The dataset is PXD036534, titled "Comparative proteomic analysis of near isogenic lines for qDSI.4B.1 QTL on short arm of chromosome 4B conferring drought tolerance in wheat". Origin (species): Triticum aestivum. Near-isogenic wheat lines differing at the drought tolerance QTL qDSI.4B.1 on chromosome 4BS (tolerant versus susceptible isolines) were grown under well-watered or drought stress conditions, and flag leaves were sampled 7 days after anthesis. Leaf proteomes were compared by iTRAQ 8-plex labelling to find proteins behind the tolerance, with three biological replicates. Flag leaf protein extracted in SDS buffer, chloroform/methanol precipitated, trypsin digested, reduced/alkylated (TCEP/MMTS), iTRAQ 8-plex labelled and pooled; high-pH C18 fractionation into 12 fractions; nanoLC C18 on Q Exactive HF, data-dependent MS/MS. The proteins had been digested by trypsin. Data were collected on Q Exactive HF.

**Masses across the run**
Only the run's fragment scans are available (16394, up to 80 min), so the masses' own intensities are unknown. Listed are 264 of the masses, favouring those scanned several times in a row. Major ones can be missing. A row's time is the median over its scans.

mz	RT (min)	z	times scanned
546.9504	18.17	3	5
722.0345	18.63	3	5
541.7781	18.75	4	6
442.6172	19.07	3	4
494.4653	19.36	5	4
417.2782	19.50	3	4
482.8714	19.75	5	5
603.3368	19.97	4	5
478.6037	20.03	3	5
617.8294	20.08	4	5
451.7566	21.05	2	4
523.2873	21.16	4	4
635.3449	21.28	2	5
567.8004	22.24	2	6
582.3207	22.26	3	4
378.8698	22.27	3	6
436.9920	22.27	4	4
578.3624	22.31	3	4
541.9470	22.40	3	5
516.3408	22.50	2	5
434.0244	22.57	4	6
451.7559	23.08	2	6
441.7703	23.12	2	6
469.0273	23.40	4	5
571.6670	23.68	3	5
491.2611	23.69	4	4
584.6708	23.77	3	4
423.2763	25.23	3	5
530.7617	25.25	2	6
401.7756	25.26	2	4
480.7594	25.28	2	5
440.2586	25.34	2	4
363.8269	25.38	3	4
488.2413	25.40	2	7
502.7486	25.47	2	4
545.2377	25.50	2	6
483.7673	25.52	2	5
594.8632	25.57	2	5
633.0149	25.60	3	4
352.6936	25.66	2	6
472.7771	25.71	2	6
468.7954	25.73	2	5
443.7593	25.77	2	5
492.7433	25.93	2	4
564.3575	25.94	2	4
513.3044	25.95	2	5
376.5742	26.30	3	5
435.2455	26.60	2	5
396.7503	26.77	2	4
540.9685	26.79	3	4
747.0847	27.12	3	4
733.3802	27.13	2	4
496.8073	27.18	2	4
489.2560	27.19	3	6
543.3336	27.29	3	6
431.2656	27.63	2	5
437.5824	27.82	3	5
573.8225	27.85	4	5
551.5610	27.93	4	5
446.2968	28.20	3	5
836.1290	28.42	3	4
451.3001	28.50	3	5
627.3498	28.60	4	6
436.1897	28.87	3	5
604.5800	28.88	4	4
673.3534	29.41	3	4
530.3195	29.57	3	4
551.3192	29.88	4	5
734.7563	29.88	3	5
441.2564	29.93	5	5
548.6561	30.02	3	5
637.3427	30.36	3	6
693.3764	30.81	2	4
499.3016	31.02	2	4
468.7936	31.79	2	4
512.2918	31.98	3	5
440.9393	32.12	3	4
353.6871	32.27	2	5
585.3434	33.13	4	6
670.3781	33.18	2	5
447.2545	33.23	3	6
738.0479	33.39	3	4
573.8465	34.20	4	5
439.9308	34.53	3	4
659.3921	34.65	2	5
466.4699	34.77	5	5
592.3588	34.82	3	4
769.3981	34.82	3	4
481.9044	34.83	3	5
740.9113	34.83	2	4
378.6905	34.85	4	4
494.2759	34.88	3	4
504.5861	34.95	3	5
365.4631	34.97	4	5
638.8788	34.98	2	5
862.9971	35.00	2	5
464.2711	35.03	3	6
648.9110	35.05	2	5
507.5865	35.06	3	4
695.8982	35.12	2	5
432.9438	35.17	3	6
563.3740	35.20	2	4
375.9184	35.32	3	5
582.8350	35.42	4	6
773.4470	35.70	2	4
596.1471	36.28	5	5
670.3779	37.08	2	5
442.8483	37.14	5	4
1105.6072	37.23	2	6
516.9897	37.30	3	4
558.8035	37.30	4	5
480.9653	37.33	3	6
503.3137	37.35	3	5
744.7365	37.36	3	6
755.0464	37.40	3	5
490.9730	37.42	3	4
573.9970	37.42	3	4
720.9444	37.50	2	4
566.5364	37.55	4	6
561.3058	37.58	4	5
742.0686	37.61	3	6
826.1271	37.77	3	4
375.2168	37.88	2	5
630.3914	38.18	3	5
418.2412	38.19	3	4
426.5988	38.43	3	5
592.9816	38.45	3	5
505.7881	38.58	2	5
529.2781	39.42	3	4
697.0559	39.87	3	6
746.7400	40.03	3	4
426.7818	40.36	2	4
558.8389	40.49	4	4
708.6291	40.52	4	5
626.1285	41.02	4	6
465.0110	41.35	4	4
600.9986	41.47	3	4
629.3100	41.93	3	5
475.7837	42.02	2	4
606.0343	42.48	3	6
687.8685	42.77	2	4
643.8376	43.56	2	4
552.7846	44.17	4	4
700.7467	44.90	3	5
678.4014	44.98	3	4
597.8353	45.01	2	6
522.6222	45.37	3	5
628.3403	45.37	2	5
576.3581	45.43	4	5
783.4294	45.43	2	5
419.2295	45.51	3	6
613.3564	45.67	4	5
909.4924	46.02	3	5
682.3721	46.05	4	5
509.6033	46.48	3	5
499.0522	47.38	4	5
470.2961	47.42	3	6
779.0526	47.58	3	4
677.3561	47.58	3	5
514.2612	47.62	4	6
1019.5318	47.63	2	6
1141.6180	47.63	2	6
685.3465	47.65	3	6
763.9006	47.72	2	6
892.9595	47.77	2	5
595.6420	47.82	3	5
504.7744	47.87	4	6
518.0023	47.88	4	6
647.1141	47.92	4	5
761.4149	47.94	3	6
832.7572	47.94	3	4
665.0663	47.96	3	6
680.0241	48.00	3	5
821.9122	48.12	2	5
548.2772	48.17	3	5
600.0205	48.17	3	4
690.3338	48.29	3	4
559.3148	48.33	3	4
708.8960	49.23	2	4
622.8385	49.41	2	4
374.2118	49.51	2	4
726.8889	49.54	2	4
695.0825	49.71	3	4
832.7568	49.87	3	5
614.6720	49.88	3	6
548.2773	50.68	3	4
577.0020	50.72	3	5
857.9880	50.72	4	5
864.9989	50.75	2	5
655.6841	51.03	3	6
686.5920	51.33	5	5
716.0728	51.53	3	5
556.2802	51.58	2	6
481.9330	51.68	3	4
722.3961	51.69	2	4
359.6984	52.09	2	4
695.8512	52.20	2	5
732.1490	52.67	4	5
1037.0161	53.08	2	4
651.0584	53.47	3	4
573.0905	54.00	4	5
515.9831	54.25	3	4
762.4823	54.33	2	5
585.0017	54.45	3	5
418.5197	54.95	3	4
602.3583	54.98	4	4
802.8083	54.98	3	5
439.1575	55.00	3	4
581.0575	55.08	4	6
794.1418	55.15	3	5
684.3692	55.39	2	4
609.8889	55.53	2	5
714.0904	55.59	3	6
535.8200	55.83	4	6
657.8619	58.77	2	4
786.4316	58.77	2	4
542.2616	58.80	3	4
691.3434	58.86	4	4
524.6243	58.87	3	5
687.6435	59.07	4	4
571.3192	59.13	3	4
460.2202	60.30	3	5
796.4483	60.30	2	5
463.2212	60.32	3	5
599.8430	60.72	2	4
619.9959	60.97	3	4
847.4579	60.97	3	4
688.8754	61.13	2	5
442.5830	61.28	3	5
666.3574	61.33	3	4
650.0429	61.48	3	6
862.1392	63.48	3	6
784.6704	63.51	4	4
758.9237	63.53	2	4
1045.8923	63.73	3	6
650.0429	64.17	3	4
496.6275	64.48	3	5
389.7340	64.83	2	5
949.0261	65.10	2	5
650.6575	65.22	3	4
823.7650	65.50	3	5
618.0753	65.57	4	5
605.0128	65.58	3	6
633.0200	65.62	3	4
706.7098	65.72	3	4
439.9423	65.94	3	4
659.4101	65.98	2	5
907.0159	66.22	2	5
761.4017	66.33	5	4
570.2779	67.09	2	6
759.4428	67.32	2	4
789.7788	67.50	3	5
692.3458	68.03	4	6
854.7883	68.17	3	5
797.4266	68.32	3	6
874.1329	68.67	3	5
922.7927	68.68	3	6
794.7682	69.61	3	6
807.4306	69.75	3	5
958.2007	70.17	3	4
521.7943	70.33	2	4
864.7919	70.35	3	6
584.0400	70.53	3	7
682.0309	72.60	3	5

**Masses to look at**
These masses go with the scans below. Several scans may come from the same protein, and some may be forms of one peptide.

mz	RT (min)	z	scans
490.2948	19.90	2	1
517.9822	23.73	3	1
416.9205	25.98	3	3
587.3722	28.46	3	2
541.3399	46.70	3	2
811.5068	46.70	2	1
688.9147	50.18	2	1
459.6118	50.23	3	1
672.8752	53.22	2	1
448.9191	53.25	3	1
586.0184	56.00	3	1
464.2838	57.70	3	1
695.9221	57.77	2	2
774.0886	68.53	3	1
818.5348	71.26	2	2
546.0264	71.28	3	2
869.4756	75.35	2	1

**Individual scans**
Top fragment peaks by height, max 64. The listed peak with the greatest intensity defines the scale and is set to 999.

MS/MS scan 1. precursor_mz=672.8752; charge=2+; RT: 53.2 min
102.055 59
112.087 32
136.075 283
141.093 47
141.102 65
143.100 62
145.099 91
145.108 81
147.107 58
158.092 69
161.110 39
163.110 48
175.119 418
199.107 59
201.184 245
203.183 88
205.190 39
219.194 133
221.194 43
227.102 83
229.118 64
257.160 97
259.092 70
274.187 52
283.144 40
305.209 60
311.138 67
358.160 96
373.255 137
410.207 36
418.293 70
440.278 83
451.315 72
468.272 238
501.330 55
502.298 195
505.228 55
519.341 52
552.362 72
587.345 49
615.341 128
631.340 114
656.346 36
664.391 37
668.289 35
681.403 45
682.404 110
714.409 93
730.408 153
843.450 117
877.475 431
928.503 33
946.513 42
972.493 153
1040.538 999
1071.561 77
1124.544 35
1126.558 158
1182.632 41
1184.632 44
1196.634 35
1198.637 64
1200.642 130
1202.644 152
Ranking: {"(+304.21)-YFVEEVVR": 0.99}
From: Sucrose-phosphate synthase (CFC21_056854, A0A9R1KBJ8)
Fragment annotation:
  175.119 y1
  274.187 y2
  373.255 y3
  502.298 y4
  631.340 y5
  730.408 y6
  877.475 y7
  468.272 b1
  615.341 b2
  714.409 b3
  843.450 b4
  972.493 b5
  1071.561 b6
  158.092 y1-17
  257.160 y2-17
  440.278 a1
  587.345 a2
  229.118 int VE
  259.092 int EE
  358.160 int VEE
  505.228 int FVEE
  102.055 imm(E)
  112.087 imm(R-17)
  136.075 imm(Y)
  305.209 tag ion

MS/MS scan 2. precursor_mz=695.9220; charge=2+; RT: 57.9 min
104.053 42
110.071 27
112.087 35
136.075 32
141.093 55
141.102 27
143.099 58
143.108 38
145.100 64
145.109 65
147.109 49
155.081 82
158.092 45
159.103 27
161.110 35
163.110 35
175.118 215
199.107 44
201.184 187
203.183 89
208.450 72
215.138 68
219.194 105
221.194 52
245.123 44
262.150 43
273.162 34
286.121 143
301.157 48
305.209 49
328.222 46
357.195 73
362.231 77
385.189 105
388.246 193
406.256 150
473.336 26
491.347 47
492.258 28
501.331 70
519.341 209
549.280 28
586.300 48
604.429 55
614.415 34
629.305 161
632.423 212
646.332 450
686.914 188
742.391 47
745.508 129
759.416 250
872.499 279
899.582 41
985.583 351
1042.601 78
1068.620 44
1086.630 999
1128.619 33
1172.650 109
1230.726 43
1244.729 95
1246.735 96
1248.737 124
Ranking: {"(+304.21)-TLILPGMVSR": 0.99}
From: a variant or close relative of Sucrose-phosphate synthase (CFC21_056854, A0A9R1KBJ8)
Fragment annotation:
  175.118 y1
  262.150 y2
  492.258 y4
  549.280 y5
  646.332 y6
  759.416 y7
  872.499 y8
  985.583 y9
  406.256 b1
  519.341 b2
  632.423 b3
  745.508 b4
  899.582 b6
  158.092 y1-17
  245.123 y2-17
  629.305 y6-17
  742.391 y7-17
  501.331 b2-18
  614.415 b3-18
  491.347 a2
  604.429 a3
  686.914 precursor-18^2+
  155.081 int PG
  286.121 int PGM
  385.189 int PGMV
  104.053 imm(M)
  112.087 imm(R-17)
  305.209 tag ion

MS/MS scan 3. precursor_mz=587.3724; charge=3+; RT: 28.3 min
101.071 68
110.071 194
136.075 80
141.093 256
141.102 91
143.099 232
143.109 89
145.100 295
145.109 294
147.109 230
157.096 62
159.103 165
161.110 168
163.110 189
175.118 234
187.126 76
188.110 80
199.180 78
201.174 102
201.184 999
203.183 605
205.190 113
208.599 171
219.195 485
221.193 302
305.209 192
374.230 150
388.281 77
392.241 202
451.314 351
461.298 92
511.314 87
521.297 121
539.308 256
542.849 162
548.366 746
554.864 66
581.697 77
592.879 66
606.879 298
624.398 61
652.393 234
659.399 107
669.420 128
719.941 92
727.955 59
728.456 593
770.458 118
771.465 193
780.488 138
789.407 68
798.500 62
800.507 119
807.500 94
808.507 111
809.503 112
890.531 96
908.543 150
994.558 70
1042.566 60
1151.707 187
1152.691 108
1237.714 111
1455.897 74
Ranking: {"(+304.21)-SFLK(+304.21)QPK(+304.21)": 0.90}
From: Small ribosomal subunit protein uS17 N-terminal domain-containing protein (CFC21_025034, A0A9R1EXB3)
Fragment annotation:
  451.314 y1
  548.366 y2
  554.864 y4^2+
  392.241 b1
  539.308 b2
  652.393 b3
  542.849 b4^2+
  606.879 b5^2+
  659.399 y3-17
  521.297 b2-18
  511.314 a2
  624.398 a3
  581.697 precursor-17^3+
  101.071 imm(Q)
  305.209 tag ion

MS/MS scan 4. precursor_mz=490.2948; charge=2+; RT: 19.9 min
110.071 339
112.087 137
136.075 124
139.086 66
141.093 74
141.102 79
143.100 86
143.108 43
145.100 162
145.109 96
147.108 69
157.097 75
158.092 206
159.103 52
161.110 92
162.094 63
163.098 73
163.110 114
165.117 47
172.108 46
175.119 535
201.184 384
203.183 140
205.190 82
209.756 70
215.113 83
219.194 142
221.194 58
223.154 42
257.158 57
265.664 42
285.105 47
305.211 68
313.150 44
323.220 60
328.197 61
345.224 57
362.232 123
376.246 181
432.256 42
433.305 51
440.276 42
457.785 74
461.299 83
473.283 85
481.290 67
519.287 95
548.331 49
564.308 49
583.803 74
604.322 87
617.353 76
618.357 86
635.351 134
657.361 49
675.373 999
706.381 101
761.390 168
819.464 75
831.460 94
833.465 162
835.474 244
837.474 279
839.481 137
Ranking: {"(+304.21)-GVSSLGR": 0.98}
From: Sucrose-phosphate synthase (CFC21_056854, A0A9R1KBJ8)
Fragment annotation:
  175.119 y1
  345.224 y3
  432.256 y4
  519.287 y5
  618.357 y6
  362.232 b1
  461.299 b2
  548.331 b3
  158.092 y1-17
  215.113 y2-17
  328.197 y3-17
  617.353 b4-18
  433.305 a2
  481.290 precursor-18^2+
  112.087 imm(R-17)
  305.211 tag ion

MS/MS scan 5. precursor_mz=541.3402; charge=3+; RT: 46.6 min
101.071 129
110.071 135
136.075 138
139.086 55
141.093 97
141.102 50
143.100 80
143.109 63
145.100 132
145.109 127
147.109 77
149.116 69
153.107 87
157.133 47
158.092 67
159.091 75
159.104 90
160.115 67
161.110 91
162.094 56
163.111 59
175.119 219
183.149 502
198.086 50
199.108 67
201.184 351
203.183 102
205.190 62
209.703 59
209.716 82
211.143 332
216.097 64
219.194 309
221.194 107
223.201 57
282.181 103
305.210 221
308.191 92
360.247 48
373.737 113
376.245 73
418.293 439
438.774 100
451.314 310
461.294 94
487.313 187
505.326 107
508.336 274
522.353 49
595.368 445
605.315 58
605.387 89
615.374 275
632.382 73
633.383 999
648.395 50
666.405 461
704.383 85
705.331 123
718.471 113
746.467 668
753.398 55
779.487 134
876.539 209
Ranking: {"(+304.21)-ISQLPLASGK(+304.21)": 0.99}
From: Adenosine kinase (LOC123137521, A0A3B6PM63)
Fragment annotation:
  451.314 y1
  508.336 y2
  595.368 y3
  666.405 y4
  779.487 y5
  876.539 y6
  438.774 y6^2+
  418.293 b1
  505.326 b2
  633.383 b3
  746.467 b4
  648.395 y4-18
  487.313 b2-18
  615.374 b3-18
  605.387 a3
  718.471 a4
  183.149 int LP-28
  198.086 int SQ-18
  211.143 int LP
  216.097 int SQ
  282.181 int PLA
  101.071 imm(Q)
  305.210 tag ion

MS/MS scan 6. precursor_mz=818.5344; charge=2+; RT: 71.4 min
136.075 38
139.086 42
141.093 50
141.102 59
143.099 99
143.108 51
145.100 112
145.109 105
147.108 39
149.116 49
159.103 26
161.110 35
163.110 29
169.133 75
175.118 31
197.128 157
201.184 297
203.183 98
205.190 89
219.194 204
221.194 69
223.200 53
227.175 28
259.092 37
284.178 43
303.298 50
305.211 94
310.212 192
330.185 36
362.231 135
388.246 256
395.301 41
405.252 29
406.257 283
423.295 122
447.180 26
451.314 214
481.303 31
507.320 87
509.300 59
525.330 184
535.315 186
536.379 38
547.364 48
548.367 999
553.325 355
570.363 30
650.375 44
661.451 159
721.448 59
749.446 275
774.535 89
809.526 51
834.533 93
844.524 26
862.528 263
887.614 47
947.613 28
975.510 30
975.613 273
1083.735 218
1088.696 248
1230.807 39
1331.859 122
Ranking: {"(+304.21)-TFPVILLPK(+304.21)": 0.99}
From: Adenosine kinase (LOC123137521, A0A3B6PM63)
Fragment annotation:
  451.314 y1
  548.367 y2
  661.451 y3
  774.535 y4
  887.614 y5
  1083.735 y7
  1230.807 y8
  406.257 b1
  553.325 b2
  650.375 b3
  749.446 b4
  862.528 b5
  975.613 b6
  1088.696 b7
  535.315 b2-18
  844.524 b5-18
  525.330 a2
  721.448 a4
  834.533 a5
  947.613 a6
  809.526 precursor-18^2+
  169.133 int PV-28
  197.128 int PV
  227.175 int IL
  310.212 int PVI
  423.295 int PVIL
  536.379 int PVILL
  305.211 tag ion

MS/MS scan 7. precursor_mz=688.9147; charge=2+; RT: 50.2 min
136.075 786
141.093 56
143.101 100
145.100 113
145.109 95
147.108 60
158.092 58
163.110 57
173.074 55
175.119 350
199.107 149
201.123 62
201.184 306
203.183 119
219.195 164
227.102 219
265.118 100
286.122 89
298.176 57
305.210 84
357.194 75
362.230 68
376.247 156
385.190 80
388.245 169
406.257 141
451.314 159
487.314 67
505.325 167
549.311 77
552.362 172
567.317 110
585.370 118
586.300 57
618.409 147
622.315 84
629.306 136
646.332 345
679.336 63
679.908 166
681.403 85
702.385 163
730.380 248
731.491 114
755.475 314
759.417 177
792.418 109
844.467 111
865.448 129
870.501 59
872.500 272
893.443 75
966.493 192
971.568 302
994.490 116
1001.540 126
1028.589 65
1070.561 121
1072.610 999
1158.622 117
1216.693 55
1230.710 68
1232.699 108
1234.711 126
Ranking: {"(+304.21)-TVILPGMVSR": 0.99}
From: Sucrose-phosphate synthase (CFC21_056854, A0A9R1KBJ8)
Fragment annotation:
  175.119 y1
  646.332 y6
  759.417 y7
  872.500 y8
  971.568 y9
  406.257 b1
  505.325 b2
  618.409 b3
  731.491 b4
  158.092 y1-17
  629.306 y6-17
  487.314 b2-18
  679.908 precursor-18^2+
  286.122 int PGM
  385.190 int PGMV
  305.210 tag ion
Probable second peptide in the scan: (+304.21)-AMDGLPVTIR/2 at m/z 688.90, with y5 585.370, b3 622.315, b4 679.336, y7 755.475, b5 792.418, y8 870.501, y9 1001.540

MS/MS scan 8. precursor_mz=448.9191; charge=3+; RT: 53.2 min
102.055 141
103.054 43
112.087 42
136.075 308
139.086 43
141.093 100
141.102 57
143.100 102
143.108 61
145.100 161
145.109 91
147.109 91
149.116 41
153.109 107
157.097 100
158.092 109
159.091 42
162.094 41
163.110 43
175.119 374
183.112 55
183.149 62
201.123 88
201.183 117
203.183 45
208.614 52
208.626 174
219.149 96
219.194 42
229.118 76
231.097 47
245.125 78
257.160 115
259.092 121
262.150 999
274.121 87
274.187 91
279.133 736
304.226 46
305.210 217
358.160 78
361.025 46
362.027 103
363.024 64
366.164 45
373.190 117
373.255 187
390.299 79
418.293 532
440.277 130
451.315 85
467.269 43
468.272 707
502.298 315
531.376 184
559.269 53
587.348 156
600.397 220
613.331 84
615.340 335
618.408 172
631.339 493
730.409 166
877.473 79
Same neutral mass as scan 1, at another charge and at about the same time. Recurring here: scan 1's b2, y1, y2, y3, y4, y5, y6 and y7.
Ranking: {"(+304.21)-YFVEEVVR": 0.99}
From: Sucrose-phosphate synthase (CFC21_056854, A0A9R1KBJ8)
Fragment annotation:
  175.119 y1
  274.187 y2
  373.255 y3
  502.298 y4
  631.339 y5
  730.409 y6
  877.473 y7
  468.272 b1
  615.340 b2
  158.092 y1-17
  257.160 y2-17
  613.331 y5-18
  440.277 a1
  587.348 a2
  358.160 int VEE
  102.055 imm(E)
  112.087 imm(R-17)
  136.075 imm(Y)
  305.210 tag ion

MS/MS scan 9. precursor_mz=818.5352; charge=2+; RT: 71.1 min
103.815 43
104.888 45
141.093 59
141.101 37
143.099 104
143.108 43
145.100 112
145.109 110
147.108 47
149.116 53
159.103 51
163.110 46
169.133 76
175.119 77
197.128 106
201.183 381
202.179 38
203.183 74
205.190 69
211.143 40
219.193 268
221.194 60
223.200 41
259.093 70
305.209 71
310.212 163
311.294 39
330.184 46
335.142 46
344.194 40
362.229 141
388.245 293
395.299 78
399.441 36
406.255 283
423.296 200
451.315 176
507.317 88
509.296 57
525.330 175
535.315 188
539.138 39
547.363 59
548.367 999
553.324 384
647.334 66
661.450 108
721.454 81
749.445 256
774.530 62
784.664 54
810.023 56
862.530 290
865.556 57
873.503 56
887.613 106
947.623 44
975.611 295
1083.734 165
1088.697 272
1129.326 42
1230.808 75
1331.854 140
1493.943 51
Same precursor as scan 6 and at about the same time. Recurring here: scan 6's b7, y1, y2, y3, y4, y5, y7 and y8.
Ranking: {"(+304.21)-TFPVILLPK(+304.21)": 0.99}
From: Adenosine kinase (LOC123137521, A0A3B6PM63)
Fragment annotation:
  451.315 y1
  548.367 y2
  661.450 y3
  774.530 y4
  887.613 y5
  1083.734 y7
  1230.808 y8
  406.255 b1
  553.324 b2
  749.445 b4
  862.530 b5
  975.611 b6
  1088.697 b7
  535.315 b2-18
  525.330 a2
  721.454 a4
  947.623 a6
  810.023 precursor-17^2+
  169.133 int PV-28
  197.128 int PV
  211.143 int LP
  310.212 int PVI
  344.194 int FPV
  423.296 int PVIL
  305.209 tag ion

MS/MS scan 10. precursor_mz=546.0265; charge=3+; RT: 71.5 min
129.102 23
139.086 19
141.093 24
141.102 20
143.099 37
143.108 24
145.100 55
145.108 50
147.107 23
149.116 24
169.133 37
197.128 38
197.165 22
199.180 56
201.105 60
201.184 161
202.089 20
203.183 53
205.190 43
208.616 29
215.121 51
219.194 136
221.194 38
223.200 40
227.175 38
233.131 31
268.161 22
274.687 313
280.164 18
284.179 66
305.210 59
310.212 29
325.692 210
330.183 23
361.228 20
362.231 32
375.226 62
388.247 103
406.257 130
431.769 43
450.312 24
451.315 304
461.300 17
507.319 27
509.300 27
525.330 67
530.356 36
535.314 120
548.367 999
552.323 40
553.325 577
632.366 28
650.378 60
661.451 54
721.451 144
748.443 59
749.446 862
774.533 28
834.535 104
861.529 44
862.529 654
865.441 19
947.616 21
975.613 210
The same neutral mass as scan 9, at another charge and at about the same time. Recurring here: that scan's b2, b4, b5, b6, y1, y2, y3 and y4.
Ranking: {"(+304.21)-TFPVILLPK(+304.21)": 0.99}
From: Adenosine kinase (LOC123137521, A0A3B6PM63)
Fragment annotation:
  451.315 y1
  548.367 y2
  274.687 y2^2+
  661.451 y3
  774.533 y4
  406.257 b1
  553.325 b2
  650.378 b3
  749.446 b4
  862.529 b5
  975.613 b6
  530.356 y2-18
  535.314 b2-18
  632.366 b3-18
  525.330 a2
  721.451 a4
  834.535 a5
  947.616 a6
  169.133 int PV-28
  197.128 int PV
  199.180 int IL-28
  227.175 int IL
  310.212 int PVI
  305.210 tag ion

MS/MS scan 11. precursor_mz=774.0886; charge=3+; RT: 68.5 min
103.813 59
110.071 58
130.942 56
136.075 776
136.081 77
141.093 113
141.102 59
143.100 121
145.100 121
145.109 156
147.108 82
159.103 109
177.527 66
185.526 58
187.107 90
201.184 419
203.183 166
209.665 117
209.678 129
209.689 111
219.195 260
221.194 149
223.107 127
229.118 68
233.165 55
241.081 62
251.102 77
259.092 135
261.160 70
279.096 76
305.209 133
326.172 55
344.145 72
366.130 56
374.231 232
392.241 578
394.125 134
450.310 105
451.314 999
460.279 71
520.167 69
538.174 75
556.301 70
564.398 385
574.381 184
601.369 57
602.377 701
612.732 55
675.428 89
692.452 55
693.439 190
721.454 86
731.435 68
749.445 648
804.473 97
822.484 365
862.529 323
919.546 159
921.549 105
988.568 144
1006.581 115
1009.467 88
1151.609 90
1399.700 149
Ranking: {"(+304.21)-SPIFLGSYDDVEEIK(+304.21)": 0.99}
From: Fructose-1,6-bisphosphatase, cytosolic (CFC21_108299, A0A9R1MHX9)
Fragment annotation:
  451.314 y1
  564.398 y2
  693.439 y3
  822.484 y4
  921.549 y5
  1151.609 y7
  392.241 b1
  602.377 b3
  749.445 b4
  862.529 b5
  919.546 b6
  1006.581 b7
  1399.700 b10
  675.428 y3-18
  804.473 y4-18
  731.435 b4-18
  988.568 b7-18
  574.381 a3
  721.454 a4
  223.107 int SY-28
  229.118 int VE
  233.165 int IF-28
  241.081 int EE-18
  251.102 int SY
  259.092 int EE
  261.160 int IF
  279.096 int YD
  344.145 int DVE
  366.130 int SYD
  394.125 int YDD
  136.075 imm(Y)
  305.209 tag ion

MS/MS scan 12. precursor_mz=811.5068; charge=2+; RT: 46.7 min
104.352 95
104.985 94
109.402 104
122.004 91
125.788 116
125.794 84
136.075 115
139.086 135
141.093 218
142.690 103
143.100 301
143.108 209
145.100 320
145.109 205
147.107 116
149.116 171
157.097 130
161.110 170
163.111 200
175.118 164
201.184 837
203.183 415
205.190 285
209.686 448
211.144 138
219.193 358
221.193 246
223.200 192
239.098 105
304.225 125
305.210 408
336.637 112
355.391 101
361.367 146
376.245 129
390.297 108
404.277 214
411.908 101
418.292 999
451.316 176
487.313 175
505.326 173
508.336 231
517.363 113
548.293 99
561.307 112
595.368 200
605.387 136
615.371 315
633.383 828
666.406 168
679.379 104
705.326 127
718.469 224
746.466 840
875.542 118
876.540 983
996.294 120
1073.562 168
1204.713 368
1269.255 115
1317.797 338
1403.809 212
The same neutral mass as scan 5, at another charge and at about the same time. Shared peaks include that scan's b2, b3, b4, y1, y2, y3, y4 and y6.
Ranking: {"(+304.21)-ISQLPLASGK(+304.21)": 0.99}
From: Adenosine kinase (LOC123137521, A0A3B6PM63)
Fragment annotation:
  451.316 y1
  508.336 y2
  595.368 y3
  666.406 y4
  876.540 y6
  1204.713 y9
  418.292 b1
  505.326 b2
  633.383 b3
  746.466 b4
  487.313 b2-18
  615.371 b3-18
  390.297 a1
  605.387 a3
  718.469 a4
  305.210 tag ion

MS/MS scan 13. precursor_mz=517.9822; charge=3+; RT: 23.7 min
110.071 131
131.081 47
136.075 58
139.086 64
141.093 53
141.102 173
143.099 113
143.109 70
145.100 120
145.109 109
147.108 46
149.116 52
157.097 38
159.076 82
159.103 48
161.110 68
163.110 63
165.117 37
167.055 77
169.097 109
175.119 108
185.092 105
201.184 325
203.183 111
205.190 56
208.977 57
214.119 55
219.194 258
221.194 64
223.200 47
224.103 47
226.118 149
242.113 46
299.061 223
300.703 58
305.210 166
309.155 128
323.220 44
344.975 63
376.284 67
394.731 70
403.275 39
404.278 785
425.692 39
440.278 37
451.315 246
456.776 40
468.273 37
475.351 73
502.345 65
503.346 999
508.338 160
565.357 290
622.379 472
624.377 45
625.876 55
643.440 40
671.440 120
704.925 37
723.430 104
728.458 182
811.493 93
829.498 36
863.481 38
Ranking: {"(+304.21)-VVPAGTTGGGK(+304.21)": 0.99}
From: Small ribosomal subunit protein uS17 N-terminal domain-containing protein (CFC21_025034, A0A9R1EXB3)
Fragment annotation:
  451.315 y1
  508.338 y2
  565.357 y3
  622.379 y4
  723.430 y5
  404.278 b1
  503.346 b2
  671.440 b4
  728.458 b5
  829.498 b6
  863.481 y7-18
  811.493 b6-18
  376.284 a1
  475.351 a2
  643.440 a4
  131.081 int GT-28
  141.102 int PA-28
  159.076 int GT
  169.097 int PA
  226.118 int PAG
  305.210 tag ion

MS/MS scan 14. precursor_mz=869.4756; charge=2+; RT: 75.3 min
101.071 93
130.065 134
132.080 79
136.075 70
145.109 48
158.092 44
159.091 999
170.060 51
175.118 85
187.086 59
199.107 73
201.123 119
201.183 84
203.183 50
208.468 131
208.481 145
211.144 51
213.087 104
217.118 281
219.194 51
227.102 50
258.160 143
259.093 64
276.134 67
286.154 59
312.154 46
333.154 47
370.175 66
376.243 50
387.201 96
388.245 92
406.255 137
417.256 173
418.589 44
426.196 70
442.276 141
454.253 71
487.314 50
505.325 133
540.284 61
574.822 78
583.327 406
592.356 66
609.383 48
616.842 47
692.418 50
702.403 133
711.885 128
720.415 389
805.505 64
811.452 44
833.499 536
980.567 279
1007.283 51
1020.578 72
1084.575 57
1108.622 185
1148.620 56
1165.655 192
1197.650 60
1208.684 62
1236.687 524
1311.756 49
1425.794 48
Ranking: {"(+304.21)-TVSQLFQGAWVTP": 0.99}
From: Amidohydrolase-related domain-containing protein (CFC21_043565, A0A9R1FPP3)
Fragment annotation:
  217.118 y2
  406.255 b1
  505.325 b2
  592.356 b3
  720.415 b4
  833.499 b5
  980.567 b6
  1108.622 b7
  1165.655 b8
  1236.687 b9
  199.107 y2-18
  487.314 b2-18
  702.403 b4-18
  1148.620 b8-17
  692.418 a4
  805.505 a5
  1208.684 a9
  201.123 int VT
  258.160 int WV-28
  276.134 int FQ
  286.154 int WV
  333.154 int FQG
  387.201 int WVT
  101.071 imm(Q)
  159.091 imm(W)

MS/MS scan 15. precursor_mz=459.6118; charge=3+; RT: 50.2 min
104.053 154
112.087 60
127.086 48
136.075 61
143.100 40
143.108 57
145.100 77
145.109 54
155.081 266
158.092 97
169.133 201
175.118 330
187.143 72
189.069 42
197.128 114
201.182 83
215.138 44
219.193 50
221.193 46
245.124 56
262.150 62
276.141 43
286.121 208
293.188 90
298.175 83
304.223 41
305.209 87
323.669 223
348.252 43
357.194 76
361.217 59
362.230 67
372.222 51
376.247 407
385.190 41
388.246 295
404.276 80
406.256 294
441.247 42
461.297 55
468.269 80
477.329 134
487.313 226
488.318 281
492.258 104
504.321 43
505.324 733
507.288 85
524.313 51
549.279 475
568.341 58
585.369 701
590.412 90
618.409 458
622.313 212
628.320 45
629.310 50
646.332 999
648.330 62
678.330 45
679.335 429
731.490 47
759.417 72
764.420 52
The same neutral mass as scan 7, at another charge and at about the same time. Shared peaks include scan 7's b1, b2, b3, b4, y1, y6 and y7.
Ranking: {"(+304.21)-TVILPGMVSR": 0.99}
From: Sucrose-phosphate synthase (CFC21_056854, A0A9R1KBJ8)
Fragment annotation:
  175.118 y1
  262.150 y2
  361.217 y3
  492.258 y4
  549.279 y5
  646.332 y6
  323.669 y6^2+
  759.417 y7
  406.256 b1
  505.324 b2
  618.409 b3
  731.490 b4
  158.092 y1-17
  245.124 y2-17
  628.320 y6-18
  629.310 y6-17
  487.313 b2-18
  477.329 a2
  590.412 a3
  127.086 int PG-28
  155.081 int PG
  189.069 int GM
  286.121 int PGM
  385.190 int PGMV
  104.053 imm(M)
  112.087 imm(R-17)
  305.209 tag ion
Probable second peptide in the scan: (+304.21)-AMDGLPVTIR/3 at m/z 459.60, with y4 488.318, b2 507.288, y5 585.369, b3 622.313, b4 679.335

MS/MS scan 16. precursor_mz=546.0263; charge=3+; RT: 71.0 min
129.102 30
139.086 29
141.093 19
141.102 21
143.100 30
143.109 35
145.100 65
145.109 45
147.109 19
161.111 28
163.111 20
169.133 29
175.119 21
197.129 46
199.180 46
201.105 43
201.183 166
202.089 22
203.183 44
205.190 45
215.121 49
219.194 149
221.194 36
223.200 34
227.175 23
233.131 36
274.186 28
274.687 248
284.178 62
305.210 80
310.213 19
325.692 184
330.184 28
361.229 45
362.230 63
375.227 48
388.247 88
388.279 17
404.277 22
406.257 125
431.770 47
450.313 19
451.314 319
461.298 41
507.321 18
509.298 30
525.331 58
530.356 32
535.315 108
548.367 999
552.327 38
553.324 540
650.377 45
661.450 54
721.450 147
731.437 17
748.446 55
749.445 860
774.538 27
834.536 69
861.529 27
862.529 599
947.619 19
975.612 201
Same precursor as scan 10. The peaks in common include scan 10's b4, b5, b6, y1, y2, y2^2+, y3 and y4.
Ranking: {"(+304.21)-TFPVILLPK(+304.21)": 0.99}
From: Adenosine kinase (LOC123137521, A0A3B6PM63)
Fragment annotation:
  451.314 y1
  548.367 y2
  274.687 y2^2+
  661.450 y3
  774.538 y4
  406.257 b1
  553.324 b2
  650.377 b3
  749.445 b4
  862.529 b5
  975.612 b6
  530.356 y2-18
  535.315 b2-18
  731.437 b4-18
  525.331 a2
  721.450 a4
  834.536 a5
  947.619 a6
  169.133 int PV-28
  197.129 int PV
  199.180 int IL-28
  227.175 int IL
  310.213 int PVI
  305.210 tag ion

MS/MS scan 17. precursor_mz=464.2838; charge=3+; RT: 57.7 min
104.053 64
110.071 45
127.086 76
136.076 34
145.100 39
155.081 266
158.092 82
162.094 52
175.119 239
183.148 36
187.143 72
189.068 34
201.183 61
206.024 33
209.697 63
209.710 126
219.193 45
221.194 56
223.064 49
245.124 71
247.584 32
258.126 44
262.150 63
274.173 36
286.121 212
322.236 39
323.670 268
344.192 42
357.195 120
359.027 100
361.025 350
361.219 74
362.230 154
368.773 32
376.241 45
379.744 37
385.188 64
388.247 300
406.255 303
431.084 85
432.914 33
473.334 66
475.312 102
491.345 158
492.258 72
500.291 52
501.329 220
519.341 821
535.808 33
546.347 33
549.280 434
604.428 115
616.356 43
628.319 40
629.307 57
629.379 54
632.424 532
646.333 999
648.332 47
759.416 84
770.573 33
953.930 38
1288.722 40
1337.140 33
The same neutral mass as scan 2, at another charge and at about the same time. The peaks in common include scan 2's b2, b3, y1, y2, y4, y5, y6 and y7.
Ranking: {"(+304.21)-TLILPGMVSR": 0.99}
From: a variant or close relative of Sucrose-phosphate synthase (CFC21_056854, A0A9R1KBJ8)
Fragment annotation:
  175.119 y1
  262.150 y2
  361.219 y3
  492.258 y4
  549.280 y5
  646.333 y6
  323.670 y6^2+
  759.416 y7
  406.255 b1
  519.341 b2
  632.424 b3
  158.092 y1-17
  245.124 y2-17
  344.192 y3-17
  628.319 y6-18
  629.307 y6-17
  501.329 b2-18
  491.345 a2
  604.428 a3
  127.086 int PG-28
  155.081 int PG
  189.068 int GM
  286.121 int PGM
  385.188 int PGMV
  104.053 imm(M)

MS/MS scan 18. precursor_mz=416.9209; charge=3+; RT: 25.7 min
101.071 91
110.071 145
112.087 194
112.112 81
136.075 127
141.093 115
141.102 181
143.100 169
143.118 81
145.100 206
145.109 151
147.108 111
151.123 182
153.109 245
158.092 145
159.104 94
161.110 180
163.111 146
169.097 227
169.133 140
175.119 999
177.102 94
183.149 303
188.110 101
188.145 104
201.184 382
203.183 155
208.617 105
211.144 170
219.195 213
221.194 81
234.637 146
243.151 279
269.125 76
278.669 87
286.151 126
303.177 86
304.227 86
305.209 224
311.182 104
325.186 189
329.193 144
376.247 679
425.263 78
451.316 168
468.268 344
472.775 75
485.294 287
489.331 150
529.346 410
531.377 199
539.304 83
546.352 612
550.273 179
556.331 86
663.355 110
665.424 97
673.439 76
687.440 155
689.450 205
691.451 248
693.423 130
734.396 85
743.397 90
Ranking: {"(+304.21)-ALGFAPGRR": 0.99}
From: Sucrose-phosphate synthase (CFC21_056854, A0A9R1KBJ8)
Fragment annotation:
  175.119 y1
  485.294 y4
  243.151 y4^2+
  556.331 y5
  278.669 y5^2+
  376.247 b1
  489.331 b2
  546.352 b3
  693.423 b4
  158.092 y1-17
  468.268 y4-17
  234.637 y4-17^2+
  539.304 y5-17
  743.397 y7-17
  665.424 a4
  311.182 int PGR
  112.087 imm(R-17)

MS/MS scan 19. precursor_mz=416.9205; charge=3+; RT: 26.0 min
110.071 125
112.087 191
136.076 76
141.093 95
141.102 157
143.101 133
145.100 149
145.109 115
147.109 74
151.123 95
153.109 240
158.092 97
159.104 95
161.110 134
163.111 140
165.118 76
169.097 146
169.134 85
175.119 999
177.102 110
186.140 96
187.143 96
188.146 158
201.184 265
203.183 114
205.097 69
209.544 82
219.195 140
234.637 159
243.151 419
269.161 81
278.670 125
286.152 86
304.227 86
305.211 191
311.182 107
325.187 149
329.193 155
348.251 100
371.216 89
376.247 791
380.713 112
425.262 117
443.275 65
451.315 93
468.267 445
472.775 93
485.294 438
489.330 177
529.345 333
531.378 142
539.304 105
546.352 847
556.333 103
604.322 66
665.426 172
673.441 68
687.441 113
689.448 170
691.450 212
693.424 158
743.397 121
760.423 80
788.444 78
Same precursor as scan 18 and at about the same time. Recurring here: scan 18's b2, b3, b4, y1, y4, y4^2+, y5 and y5^2+.
Ranking: {"(+304.21)-ALGFAPGRR": 0.99}
From: Sucrose-phosphate synthase (CFC21_056854, A0A9R1KBJ8)
Fragment annotation:
  175.119 y1
  485.294 y4
  243.151 y4^2+
  556.333 y5
  278.670 y5^2+
  760.423 y7
  380.713 y7^2+
  376.247 b1
  489.330 b2
  546.352 b3
  693.424 b4
  158.092 y1-17
  371.216 y3-17
  468.267 y4-17
  234.637 y4-17^2+
  539.304 y5-17
  743.397 y7-17
  348.251 a1
  665.426 a4
  141.102 int AP-28
  169.097 int AP
  177.102 int GF-28
  205.097 int GF
  311.182 int PGR
  112.087 imm(R-17)
  305.211 tag ion

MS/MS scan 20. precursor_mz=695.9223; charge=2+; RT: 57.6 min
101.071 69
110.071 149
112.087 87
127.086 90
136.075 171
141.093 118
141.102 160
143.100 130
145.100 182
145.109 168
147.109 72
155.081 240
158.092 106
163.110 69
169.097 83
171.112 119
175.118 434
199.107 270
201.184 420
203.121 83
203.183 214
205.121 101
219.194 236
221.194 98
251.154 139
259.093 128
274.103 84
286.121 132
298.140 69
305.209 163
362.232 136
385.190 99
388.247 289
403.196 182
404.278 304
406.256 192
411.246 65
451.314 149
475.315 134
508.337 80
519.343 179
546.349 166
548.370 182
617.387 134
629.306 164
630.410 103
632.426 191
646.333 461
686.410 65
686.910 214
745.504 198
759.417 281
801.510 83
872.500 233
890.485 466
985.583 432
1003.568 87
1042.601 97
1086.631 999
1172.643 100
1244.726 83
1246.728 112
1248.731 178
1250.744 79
The same neutral mass as scan 17, in a different charge state and at about the same time. The peaks in common include that scan's b1, b2, b3, y1, y6 and y7.
Ranking: {"(+304.21)-TLILPGMVSR": 0.98}
From: a variant or close relative of Sucrose-phosphate synthase (CFC21_056854, A0A9R1KBJ8)
Fragment annotation:
  175.118 y1
  646.333 y6
  759.417 y7
  872.500 y8
  985.583 y9
  406.256 b1
  519.343 b2
  632.426 b3
  745.504 b4
  158.092 y1-17
  629.306 y6-17
  686.910 precursor-18^2+
  286.121 int PGM
  385.190 int PGMV
  112.087 imm(R-17)
  305.209 tag ion

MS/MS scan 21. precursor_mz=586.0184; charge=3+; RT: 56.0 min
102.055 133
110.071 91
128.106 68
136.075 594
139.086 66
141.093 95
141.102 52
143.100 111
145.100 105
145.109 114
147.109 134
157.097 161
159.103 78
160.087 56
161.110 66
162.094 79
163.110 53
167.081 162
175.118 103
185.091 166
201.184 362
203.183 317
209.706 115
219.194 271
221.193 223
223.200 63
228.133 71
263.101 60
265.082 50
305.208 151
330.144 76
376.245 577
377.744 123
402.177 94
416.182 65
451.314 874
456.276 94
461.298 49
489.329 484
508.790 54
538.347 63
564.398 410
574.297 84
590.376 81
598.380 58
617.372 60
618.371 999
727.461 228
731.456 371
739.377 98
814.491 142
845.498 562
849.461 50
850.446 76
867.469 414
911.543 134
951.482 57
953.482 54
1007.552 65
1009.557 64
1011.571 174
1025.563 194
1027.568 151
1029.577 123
Ranking: {"(+304.21)-ALELNPSYLK(+304.21)": 0.99}
From: Uncharacterized protein (LOC123112908, A0A3B6LQ60)
Fragment annotation:
  451.314 y1
  564.398 y2
  727.461 y3
  814.491 y4
  911.543 y5
  456.276 y5^2+
  376.245 b1
  489.329 b2
  618.371 b3
  731.456 b4
  845.498 b5
  1029.577 b7
  1011.571 b7-18
  590.376 a3
  157.097 int PS-28
  167.081 int PS-18
  185.091 int PS
  228.133 int LN
  102.055 imm(E)
  136.075 imm(Y)
  305.208 tag ion

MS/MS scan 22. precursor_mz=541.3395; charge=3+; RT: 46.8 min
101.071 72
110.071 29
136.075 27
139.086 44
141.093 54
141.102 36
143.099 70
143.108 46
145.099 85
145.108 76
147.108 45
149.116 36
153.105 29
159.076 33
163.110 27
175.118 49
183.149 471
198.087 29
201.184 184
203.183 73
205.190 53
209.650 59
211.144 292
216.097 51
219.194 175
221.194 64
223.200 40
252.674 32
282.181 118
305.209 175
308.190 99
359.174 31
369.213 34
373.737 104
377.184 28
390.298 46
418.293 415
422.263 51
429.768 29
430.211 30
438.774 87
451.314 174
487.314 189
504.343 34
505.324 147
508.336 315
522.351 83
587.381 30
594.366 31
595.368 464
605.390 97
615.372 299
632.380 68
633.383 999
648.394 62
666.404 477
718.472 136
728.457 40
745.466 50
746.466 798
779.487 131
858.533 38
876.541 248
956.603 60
The same precursor as scan 5 and at about the same time. The peaks in common include scan 5's b4, y1, y2, y3, y4, y5, y6 and y6^2+.
Ranking: {"(+304.21)-ISQLPLASGK(+304.21)": 0.99}
From: Adenosine kinase (LOC123137521, A0A3B6PM63)
Fragment annotation:
  451.314 y1
  508.336 y2
  595.368 y3
  666.404 y4
  779.487 y5
  876.541 y6
  438.774 y6^2+
  418.293 b1
  505.324 b2
  633.383 b3
  746.466 b4
  956.603 b6
  648.394 y4-18
  858.533 y6-18
  429.768 y6-18^2+
  487.314 b2-18
  615.372 b3-18
  728.457 b4-18
  390.298 a1
  605.390 a3
  718.472 a4
  159.076 int AS
  183.149 int LP-28
  198.087 int SQ-18
  211.144 int LP
  216.097 int SQ
  282.181 int PLA
  369.213 int PLAS
  101.071 imm(Q)
  305.209 tag ion

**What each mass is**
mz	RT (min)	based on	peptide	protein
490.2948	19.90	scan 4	(+304.21)-GVSSLGR	Sucrose-phosphate synthase (A0A9R1KBJ8)
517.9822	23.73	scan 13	(+304.21)-VVPAGTTGGGK(+304.21)	Small ribosomal subunit protein uS17 N-terminal domain-containing protein (A0A9R1EXB3)
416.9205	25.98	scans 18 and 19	(+304.21)-ALGFAPGRR	Sucrose-phosphate synthase (A0A9R1KBJ8)
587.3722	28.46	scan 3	(+304.21)-SFLK(+304.21)QPK(+304.21)	Small ribosomal subunit protein uS17 N-terminal domain-containing protein (A0A9R1EXB3)
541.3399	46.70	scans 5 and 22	(+304.21)-ISQLPLASGK(+304.21)	Adenosine kinase (A0A3B6PM63)
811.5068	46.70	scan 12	(+304.21)-ISQLPLASGK(+304.21)	Adenosine kinase (A0A3B6PM63)
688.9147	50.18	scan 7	(+304.21)-TVILPGMVSR	Sucrose-phosphate synthase (A0A9R1KBJ8)
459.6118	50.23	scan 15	(+304.21)-TVILPGMVSR	Sucrose-phosphate synthase (A0A9R1KBJ8)
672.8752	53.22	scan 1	(+304.21)-YFVEEVVR	Sucrose-phosphate synthase (A0A9R1KBJ8)
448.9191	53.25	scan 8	(+304.21)-YFVEEVVR	Sucrose-phosphate synthase (A0A9R1KBJ8)
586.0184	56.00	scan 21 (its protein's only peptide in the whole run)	(+304.21)-ALELNPSYLK(+304.21)	Uncharacterized protein (A0A3B6LQ60) (rests on one peptide)
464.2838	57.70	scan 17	(+304.21)-TLILPGMVSR	a variant or close relative of Sucrose-phosphate synthase (A0A9R1KBJ8)
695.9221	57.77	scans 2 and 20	(+304.21)-TLILPGMVSR	a variant or close relative of Sucrose-phosphate synthase (A0A9R1KBJ8)
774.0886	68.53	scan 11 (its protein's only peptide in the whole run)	(+304.21)-SPIFLGSYDDVEEIK(+304.21)	Fructose-1,6-bisphosphatase, cytosolic (A0A9R1MHX9) (rests on one peptide)
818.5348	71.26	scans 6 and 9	(+304.21)-TFPVILLPK(+304.21)	Adenosine kinase (A0A3B6PM63)
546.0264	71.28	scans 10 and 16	(+304.21)-TFPVILLPK(+304.21)	Adenosine kinase (A0A3B6PM63)
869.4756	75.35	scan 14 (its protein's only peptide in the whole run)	(+304.21)-TVSQLFQGAWVTP	Amidohydrolase-related domain-containing protein (A0A9R1FPP3) (rests on one peptide)

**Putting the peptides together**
- Scans 1, 2, 4, 7, 8, 15, 17, 18, 19 and 20: 5 peptides of Sucrose-phosphate synthase (CFC21_056854, A0A9R1KBJ8) or of its close relatives.
- Scans 3 and 13: 2 peptides of Small ribosomal subunit protein uS17 N-terminal domain-containing protein (CFC21_025034, A0A9R1EXB3). These scans cover residues 8-14 and 143-153 of its 159 residues.
- Scans 5, 6, 9, 10, 12, 16 and 22: 2 peptides of Adenosine kinase (LOC123137521, A0A3B6PM63). These scans cover residues 248-257 and 281-289 of its 345 residues.